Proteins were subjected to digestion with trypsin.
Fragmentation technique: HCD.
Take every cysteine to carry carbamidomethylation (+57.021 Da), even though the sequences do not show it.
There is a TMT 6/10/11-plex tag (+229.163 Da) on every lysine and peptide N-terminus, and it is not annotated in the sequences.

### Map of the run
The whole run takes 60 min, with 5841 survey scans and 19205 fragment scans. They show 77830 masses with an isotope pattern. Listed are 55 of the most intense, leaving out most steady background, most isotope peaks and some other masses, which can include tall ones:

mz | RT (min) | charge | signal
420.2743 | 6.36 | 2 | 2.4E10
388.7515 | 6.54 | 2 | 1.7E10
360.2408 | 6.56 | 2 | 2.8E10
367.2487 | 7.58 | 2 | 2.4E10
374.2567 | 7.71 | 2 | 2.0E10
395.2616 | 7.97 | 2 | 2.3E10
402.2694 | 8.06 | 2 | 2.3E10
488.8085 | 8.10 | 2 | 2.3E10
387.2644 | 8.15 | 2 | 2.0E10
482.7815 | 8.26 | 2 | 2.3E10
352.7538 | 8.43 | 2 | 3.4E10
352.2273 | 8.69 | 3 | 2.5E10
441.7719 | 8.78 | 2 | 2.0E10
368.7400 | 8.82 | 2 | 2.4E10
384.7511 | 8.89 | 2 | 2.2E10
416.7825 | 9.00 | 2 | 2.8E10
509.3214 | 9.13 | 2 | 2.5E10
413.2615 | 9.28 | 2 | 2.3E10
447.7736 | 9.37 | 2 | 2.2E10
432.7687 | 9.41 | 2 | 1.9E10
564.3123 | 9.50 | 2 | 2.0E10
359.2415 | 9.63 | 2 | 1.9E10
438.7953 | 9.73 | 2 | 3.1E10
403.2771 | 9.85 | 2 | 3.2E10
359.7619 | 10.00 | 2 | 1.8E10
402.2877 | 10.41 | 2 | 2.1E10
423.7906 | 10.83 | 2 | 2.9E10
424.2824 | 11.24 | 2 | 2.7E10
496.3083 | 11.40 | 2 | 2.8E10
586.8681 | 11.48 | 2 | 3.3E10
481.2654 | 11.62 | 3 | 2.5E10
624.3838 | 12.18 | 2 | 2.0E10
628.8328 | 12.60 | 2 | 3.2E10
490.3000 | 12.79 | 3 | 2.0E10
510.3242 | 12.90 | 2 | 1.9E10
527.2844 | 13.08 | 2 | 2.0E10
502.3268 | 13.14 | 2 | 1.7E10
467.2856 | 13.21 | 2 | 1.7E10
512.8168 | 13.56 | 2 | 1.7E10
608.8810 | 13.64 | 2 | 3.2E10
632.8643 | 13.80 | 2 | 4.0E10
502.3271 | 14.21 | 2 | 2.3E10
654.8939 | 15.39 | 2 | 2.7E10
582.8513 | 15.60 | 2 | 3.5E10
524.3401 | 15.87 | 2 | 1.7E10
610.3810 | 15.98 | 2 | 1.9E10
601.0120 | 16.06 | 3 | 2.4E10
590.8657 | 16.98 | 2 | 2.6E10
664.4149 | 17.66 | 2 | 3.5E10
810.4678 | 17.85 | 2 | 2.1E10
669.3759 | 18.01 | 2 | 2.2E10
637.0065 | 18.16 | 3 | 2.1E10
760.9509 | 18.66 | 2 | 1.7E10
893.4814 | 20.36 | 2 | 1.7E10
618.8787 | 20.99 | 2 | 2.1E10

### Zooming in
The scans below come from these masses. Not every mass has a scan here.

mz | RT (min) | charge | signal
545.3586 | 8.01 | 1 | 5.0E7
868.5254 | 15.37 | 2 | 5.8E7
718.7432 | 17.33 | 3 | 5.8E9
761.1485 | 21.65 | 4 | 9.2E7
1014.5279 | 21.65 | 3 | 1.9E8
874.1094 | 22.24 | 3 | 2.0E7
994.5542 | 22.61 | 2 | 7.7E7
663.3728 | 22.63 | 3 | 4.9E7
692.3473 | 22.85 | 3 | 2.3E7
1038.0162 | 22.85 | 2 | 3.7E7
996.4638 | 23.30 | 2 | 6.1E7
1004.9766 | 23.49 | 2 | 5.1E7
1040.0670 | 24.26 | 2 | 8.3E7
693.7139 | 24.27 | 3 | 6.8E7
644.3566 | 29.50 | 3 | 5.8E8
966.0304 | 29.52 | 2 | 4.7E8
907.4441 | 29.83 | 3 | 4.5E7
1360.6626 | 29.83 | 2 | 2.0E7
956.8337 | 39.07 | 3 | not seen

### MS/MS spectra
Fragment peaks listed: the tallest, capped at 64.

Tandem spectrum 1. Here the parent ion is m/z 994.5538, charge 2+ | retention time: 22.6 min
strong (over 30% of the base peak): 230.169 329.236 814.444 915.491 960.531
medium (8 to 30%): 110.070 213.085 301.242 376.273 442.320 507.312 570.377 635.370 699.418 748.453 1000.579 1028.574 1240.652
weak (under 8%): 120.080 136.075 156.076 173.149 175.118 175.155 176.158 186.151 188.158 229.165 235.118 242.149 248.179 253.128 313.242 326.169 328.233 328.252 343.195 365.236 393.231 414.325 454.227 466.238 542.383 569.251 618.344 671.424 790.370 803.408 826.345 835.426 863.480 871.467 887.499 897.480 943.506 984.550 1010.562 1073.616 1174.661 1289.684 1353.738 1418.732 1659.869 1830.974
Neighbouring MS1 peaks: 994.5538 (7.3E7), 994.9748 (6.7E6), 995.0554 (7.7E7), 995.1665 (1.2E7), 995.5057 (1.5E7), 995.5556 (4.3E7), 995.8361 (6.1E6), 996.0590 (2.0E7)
Call: VLQEDTLPDLQMK (near certain)
Peak annotations:
213.09,internal PD
230.17,tag ion
242.15,internal LQ
301.24,a1
326.17,internal LPD
329.24,b1
376.27,y1
414.33,a2
442.32,b2
454.23,internal PDLQ
507.31,y2
542.38,a3
570.38,b3
618.34,y3-NH3
635.37,y3
671.42,a4
699.42,b4
748.45,y4
814.44,b5
863.48,y5
887.50,a6
897.48,b6-H2O
915.49,b6
943.51,y6-NH3
960.53,y6
1000.58,a7
1010.56,b7-H2O
1028.57,b7
1073.62,y7
1174.66,y8
1240.65,b9
1289.68,y9
1353.74,b10
1418.73,y10
1659.87,y12

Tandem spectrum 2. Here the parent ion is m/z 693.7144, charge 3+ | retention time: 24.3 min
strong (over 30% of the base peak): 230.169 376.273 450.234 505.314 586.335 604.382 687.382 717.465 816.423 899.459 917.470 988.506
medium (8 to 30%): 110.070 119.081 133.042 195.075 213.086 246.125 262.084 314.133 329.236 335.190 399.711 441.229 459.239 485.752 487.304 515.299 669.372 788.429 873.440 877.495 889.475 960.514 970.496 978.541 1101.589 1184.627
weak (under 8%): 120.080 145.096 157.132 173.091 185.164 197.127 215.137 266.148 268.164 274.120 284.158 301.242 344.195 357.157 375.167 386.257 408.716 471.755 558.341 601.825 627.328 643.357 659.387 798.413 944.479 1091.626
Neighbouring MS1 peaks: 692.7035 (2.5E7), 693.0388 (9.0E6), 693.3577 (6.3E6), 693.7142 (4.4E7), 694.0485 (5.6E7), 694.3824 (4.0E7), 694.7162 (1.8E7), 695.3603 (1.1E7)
Call: VGEATETALTCLVEK (near certain)
Peak annotations:
133.04,C(cam) immonium
145.10,internal AT-CO
173.09,internal AT
197.13,internal LT-H2O
215.14,internal LT
230.17,tag ion
246.13,internal CL-CO
262.08,internal TC
274.12,internal CL
301.24,a1
329.24,b1
357.16,internal LTC-H2O
375.17,internal LTC
376.27,y1
386.26,b2
487.30,a3
505.31,y2
515.30,b3
558.34,a4
586.34,b4
604.38,y3
659.39,a5
669.37,b5-H2O
687.38,b5
717.47,y4
788.43,a6
798.41,b6-H2O
816.42,b6
877.50,y5
889.48,a7
899.46,b7-H2O
917.47,b7
960.51,a8
970.50,b8-H2O
978.54,y6
988.51,b8
1091.63,y7
1101.59,b9
1184.63,b10-H2O

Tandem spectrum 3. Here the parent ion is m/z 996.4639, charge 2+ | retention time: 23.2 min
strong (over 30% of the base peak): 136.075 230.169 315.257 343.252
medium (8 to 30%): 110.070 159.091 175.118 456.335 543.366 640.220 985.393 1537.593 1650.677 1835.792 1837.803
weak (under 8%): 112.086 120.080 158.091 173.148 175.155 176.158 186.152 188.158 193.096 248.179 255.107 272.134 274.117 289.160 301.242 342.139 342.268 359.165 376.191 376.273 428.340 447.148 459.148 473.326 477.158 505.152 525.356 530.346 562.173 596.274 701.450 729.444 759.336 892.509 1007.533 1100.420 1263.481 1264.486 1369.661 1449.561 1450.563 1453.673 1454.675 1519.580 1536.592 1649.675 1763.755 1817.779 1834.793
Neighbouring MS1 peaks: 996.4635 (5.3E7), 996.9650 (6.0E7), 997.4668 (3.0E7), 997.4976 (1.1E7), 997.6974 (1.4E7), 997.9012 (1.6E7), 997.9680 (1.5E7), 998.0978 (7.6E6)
Call: LISWYDN[Ammonia-loss]EYGYSNR (likely)
Peak annotations:
112.09,R-NH3 immonium
136.08,Y immonium
158.09,y1-NH3
159.09,W immonium
175.12,y1
230.17,tag ion
272.13,y2-NH3
274.12,internal SW
289.16,y2
315.26,a1
343.25,b1
359.17,y3-NH3
376.19,y3
428.34,a2
447.15,internal N[Ammonia-loss]EYG
456.34,b2
505.15,internal YDN[Ammonia-loss]E
525.36,b3-H2O
543.37,b3
596.27,y5
701.45,a4
729.44,b4
759.34,y6
892.51,b5
985.39,y8
1007.53,b6
1100.42,y9
1263.48,y10
1449.56,y11
1453.67,b10
1536.59,y12
1649.68,y13

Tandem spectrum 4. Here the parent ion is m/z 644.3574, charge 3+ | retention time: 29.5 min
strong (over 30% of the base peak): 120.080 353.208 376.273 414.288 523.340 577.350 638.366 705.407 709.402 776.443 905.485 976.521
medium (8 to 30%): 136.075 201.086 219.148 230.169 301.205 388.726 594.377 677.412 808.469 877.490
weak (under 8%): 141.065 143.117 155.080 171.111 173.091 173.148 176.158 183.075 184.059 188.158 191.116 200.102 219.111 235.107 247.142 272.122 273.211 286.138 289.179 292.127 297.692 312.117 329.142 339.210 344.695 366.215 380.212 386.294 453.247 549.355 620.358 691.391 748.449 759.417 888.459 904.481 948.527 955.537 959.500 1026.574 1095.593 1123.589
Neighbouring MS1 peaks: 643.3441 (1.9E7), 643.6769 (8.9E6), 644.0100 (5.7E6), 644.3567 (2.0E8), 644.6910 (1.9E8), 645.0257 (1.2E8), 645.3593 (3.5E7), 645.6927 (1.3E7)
Call: ALYQAEAFVADFK (near certain)
Peak annotations:
120.08,F immonium
136.08,Y immonium
143.12,internal VA-CO
171.11,internal VA
173.09,internal AE-CO
183.08,internal AE-H2O
191.12,internal AF-CO
200.10,internal QA
201.09,internal AE
219.11,internal AF
219.15,internal FV-CO
230.17,tag ion
247.14,internal FV
272.12,internal AEA
273.21,a1
286.14,internal VAD
292.13,internal YQ
301.21,b1
329.14,internal QAE
376.27,y1
386.29,a2
414.29,b2
523.34,y2
549.36,a3
577.35,b3
620.36,y3-H2O
638.37,y3
677.41,a4
691.39,y4-H2O
705.41,b4
709.40,y4
748.45,a5
759.42,b5-NH3
776.44,b5
808.47,y5
877.49,a6
888.46,b6-NH3
905.49,b6
948.53,a7
955.54,y6
959.50,b7-NH3
976.52,b7
1026.57,y7
1095.59,a8
1123.59,b8

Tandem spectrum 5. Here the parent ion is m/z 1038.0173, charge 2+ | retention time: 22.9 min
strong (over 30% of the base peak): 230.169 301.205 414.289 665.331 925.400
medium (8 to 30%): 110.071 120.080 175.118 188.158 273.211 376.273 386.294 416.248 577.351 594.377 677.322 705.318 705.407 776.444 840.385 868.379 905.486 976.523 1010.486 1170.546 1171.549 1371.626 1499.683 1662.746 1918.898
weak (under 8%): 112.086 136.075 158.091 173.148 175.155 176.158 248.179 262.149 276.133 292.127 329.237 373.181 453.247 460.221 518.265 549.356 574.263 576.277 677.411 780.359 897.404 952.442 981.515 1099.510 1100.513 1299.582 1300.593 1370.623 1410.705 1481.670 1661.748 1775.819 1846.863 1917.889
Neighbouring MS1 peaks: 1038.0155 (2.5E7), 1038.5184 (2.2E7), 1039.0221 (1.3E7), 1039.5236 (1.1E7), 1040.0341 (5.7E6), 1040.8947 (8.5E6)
Call: ALYQAEAFTADFQQSR (near certain)
Peak annotations:
112.09,R-NH3 immonium
120.08,F immonium
136.08,Y immonium
158.09,y1-NH3
175.12,y1
230.17,tag ion
262.15,y2
273.21,a1
276.13,internal FQ
292.13,internal YQ
301.21,b1
373.18,y3-NH3
386.29,a2
414.29,b2
518.27,y4
549.36,a3
577.35,b3
665.33,y5
677.41,a4
705.41,b4
776.44,b5
780.36,y6
905.49,b6
952.44,y8
976.52,b7
1099.51,y9
1100.51,y9 iso1
1170.55,y10
1171.55,y10 iso1
1299.58,y11
1300.59,y11 iso1
1370.62,y12
1371.63,y12 iso1
1410.71,b11
1661.75,y14

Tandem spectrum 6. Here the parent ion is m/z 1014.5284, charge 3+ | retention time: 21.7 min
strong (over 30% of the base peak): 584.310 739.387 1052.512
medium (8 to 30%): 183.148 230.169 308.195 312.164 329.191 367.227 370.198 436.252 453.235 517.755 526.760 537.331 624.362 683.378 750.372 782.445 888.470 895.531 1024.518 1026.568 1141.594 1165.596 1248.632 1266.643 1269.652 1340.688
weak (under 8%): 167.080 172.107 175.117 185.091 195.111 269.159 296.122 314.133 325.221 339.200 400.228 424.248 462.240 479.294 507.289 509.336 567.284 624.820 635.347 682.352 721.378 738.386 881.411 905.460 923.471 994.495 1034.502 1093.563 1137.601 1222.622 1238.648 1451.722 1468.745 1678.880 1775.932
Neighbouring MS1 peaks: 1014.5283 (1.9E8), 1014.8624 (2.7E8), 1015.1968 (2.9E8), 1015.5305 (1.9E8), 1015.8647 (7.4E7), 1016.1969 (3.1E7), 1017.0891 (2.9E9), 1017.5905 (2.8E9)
Call: HGLSDPSEITPPIQAQDMIVVPSAPGR (near certain)
Peak annotations:
167.08,internal PS-H2O
175.12,y1
185.09,internal PS
195.11,internal PP
230.17,tag ion
296.12,internal PSE-H2O
308.20,internal PPI
312.16,y3-NH3
314.13,internal PSE
329.19,y3
339.20,internal PIQ
367.23,b1
370.20,b5²⁺
400.23,y4
424.25,b2
436.25,internal PPIQ
453.24,b7-H2O²⁺
462.24,b7²⁺
507.29,internal PPIQA
509.34,a3
517.76,b8-H2O²⁺
526.76,b8²⁺
537.33,b3
567.28,y6-NH3
584.31,y6
624.36,b4
624.82,b10-H2O²⁺
635.35,internal PPIQAQ
682.35,b11²⁺
683.38,y7
721.38,b5-H2O
739.39,b5
782.45,y8
888.47,y17²⁺
895.53,y9
905.46,b7-H2O
923.47,b7
1024.52,a8
1026.57,y10
1034.50,b8-H2O
1052.51,b8
1137.60,a9
1141.59,y11
1165.60,b9
1238.65,a10
1248.63,b10-H2O
1266.64,b10
1269.65,y12
1340.69,y13
1451.72,y14-NH3
1468.75,y14
1678.88,y16
1775.93,y17

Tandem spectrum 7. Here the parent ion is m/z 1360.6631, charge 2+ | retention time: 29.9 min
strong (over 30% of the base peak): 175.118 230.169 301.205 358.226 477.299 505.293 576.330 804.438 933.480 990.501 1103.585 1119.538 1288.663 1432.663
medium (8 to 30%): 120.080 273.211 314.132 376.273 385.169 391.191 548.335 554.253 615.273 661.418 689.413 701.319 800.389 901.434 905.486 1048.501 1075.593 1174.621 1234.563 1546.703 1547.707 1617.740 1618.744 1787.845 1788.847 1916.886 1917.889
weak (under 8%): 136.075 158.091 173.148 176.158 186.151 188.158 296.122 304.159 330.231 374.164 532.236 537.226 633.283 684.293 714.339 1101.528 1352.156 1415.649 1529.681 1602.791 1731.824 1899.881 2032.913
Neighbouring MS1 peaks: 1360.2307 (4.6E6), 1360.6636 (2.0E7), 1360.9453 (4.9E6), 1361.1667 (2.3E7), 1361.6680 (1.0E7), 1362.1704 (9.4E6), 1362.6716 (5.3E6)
Call: AGFALDEGLANPTDAFTVFYSER (very likely)
Peak annotations:
120.08,F immonium
136.08,Y immonium
158.09,y1-NH3
175.12,y1
230.17,tag ion
273.21,a1
296.12,internal PTD-H2O
301.21,b1
304.16,y2
314.13,internal PTD
330.23,a2
358.23,b2
374.16,y3-NH3
385.17,internal PTDA
391.19,y3
477.30,a3
505.29,b3
532.24,internal PTDAF
537.23,y4-NH3
548.34,a4
554.25,y4
576.33,b4
633.28,internal PTDAFT
661.42,a5
684.29,y5-NH3
689.41,b5
701.32,y5
800.39,y6
804.44,b6
901.43,y7
905.49,a7
933.48,b7
990.50,b8
1048.50,y8
1075.59,a9
1101.53,y9-H2O
1103.59,b9
1119.54,y9
1174.62,b10
1234.56,y10
1288.66,b11
1352.16,precursor-NH3²⁺
1415.65,y12-NH3
1432.66,y12
1529.68,y13-NH3
1546.70,y13
1547.71,y13 iso1
1617.74,y14
1618.74,y14 iso1
1787.85,y16
1788.85,y16 iso1
1916.89,y17
1917.89,y17 iso1

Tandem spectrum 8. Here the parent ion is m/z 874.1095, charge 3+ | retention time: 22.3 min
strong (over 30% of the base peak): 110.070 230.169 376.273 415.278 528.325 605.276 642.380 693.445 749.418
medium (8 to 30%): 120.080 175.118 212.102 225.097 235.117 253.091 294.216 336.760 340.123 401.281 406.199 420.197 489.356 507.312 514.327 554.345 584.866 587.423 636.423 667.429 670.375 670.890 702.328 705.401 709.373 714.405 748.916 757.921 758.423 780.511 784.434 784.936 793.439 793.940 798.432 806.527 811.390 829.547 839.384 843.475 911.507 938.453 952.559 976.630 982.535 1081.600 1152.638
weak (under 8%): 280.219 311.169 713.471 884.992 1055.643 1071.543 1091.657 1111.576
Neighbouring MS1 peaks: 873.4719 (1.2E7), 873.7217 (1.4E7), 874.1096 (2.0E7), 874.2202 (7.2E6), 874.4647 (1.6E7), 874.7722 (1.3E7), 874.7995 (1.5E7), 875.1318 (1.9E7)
Call: EMDPHVPNVTSLCLQYMK (near certain)
Peak annotations:
110.07,H immonium
230.17,tag ion
311.17,internal VPN
376.27,y1
420.20,b5²⁺
507.31,y2
605.28,b3
670.38,y3
702.33,b4
798.43,y4
811.39,a5
839.38,b5
911.51,y5
938.45,b6
1071.54,y6
Probably co-isolated: PGGLLLGDEAPNFEANTTIGHIR, charge 3, m/z 874.46; its peaks: y1 175.12, b4 554.35, b5 667.43, b6 780.51, b8 952.56, y9 982.54, b9 1081.60, y10 1111.58, b10 1152.64

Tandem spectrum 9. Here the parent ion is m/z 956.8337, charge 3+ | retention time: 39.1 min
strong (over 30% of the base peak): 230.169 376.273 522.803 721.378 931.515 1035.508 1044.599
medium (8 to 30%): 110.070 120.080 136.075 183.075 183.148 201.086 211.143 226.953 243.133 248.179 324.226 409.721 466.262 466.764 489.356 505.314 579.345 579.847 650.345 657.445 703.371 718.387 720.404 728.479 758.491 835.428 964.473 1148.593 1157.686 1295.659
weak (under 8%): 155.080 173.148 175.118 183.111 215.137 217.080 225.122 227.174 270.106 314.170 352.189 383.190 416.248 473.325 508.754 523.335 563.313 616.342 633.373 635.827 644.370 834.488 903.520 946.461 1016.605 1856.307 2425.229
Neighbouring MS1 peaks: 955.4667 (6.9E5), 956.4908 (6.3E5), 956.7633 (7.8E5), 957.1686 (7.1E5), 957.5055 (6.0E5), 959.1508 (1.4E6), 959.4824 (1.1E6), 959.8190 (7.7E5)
Call: WFSAPLLLEASEFLAEDSQEK (near certain)
Peak annotations:
120.08,F immonium
183.08,internal EA-H2O
183.15,internal PL-CO
201.09,internal EA
211.14,internal PL
215.14,internal LE-CO
217.08,internal SE
225.12,internal LE-H2O
227.17,internal LL
230.17,tag ion
243.13,internal LE
314.17,internal LEA
324.23,internal PLL
352.19,y4-NH3²⁺
376.27,y1
416.25,b1
505.31,y2
563.31,b2
616.34,y3-NH3
633.37,y3
650.35,b3
703.37,b4-H2O
720.40,y4
721.38,b4
835.43,y5
903.52,a6
931.52,b6
946.46,y6-H2O
964.47,y6
1016.61,a7
1035.51,y7
1044.60,b7
1148.59,y8
1157.69,b8
1295.66,y9

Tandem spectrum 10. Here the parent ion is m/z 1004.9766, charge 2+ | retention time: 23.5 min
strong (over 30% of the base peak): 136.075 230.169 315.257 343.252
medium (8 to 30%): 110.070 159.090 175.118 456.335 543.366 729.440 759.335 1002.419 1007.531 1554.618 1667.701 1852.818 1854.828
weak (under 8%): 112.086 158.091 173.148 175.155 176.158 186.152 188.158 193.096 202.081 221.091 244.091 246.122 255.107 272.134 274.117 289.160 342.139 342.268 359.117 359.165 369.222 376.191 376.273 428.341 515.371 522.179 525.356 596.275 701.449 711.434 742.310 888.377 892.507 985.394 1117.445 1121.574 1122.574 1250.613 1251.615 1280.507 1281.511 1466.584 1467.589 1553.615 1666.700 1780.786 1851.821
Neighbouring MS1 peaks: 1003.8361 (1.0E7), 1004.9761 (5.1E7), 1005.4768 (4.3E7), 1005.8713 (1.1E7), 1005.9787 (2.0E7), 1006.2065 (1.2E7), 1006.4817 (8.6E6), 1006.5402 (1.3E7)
Call: LISWYDNEYGYSNR (near certain)
Peak annotations:
112.09,R-NH3 immonium
136.08,Y immonium
158.09,y1-NH3
159.09,W immonium
175.12,y1
193.10,internal YG-CO
202.08,internal SN
221.09,internal YG
230.17,tag ion
244.09,internal NE
246.12,internal SW-CO
272.13,y2-NH3
274.12,internal SW
289.16,y2
315.26,a1
343.25,b1
359.12,internal DNE
359.17,y3-NH3
376.19,y3
428.34,a2
456.34,b2
515.37,a3
522.18,internal YDNE
525.36,b3-H2O
543.37,b3
596.28,y5
701.45,a4
711.43,b4-H2O
729.44,b4
742.31,y6-NH3
759.34,y6
888.38,y7
892.51,b5
985.39,y8-NH3
1002.42,y8
1007.53,b6
1117.45,y9
1121.57,b7
1122.57,b7 iso1
1250.61,b8
1251.62,b8 iso1
1280.51,y10
1281.51,y10 iso1
1466.58,y11
1467.59,y11 iso1
1553.62,y12
1666.70,y13

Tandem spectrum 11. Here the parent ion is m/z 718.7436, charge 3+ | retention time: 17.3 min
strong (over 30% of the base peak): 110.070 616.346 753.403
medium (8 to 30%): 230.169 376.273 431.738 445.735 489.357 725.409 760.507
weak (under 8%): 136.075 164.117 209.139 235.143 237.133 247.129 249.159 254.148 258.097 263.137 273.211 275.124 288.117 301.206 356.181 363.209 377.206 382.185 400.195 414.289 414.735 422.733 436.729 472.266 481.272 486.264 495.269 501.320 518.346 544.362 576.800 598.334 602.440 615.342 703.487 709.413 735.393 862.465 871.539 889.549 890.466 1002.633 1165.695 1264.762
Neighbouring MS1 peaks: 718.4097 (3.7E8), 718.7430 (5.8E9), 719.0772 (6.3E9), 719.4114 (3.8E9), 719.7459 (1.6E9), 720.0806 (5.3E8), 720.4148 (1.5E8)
Call: unassigned

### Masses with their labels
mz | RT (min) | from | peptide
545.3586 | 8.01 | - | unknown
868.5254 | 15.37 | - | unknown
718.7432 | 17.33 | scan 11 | unknown
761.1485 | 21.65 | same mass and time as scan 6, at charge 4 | HGLSDPSEITPPIQAQDMIVVPSAPGR
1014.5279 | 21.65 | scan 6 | HGLSDPSEITPPIQAQDMIVVPSAPGR
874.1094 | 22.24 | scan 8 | EMDPHVPNVTSLCLQYMK
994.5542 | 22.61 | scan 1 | VLQEDTLPDLQMK
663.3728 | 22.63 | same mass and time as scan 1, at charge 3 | VLQEDTLPDLQMK
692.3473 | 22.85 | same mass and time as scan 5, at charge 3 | ALYQAEAFTADFQQSR
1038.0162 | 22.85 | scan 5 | ALYQAEAFTADFQQSR
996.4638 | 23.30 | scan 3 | LISWYDN[Ammonia-loss]EYGYSNR (uncertain)
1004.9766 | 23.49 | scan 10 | LISWYDNEYGYSNR
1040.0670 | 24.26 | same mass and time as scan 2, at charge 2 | VGEATETALTCLVEK
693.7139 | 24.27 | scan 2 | VGEATETALTCLVEK
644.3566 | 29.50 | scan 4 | ALYQAEAFVADFK
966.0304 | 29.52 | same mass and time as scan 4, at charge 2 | ALYQAEAFVADFK
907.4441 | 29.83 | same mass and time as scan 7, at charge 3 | AGFALDEGLANPTDAFTVFYSER
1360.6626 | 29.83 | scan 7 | AGFALDEGLANPTDAFTVFYSER
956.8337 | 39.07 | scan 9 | WFSAPLLLEASEFLAEDSQEK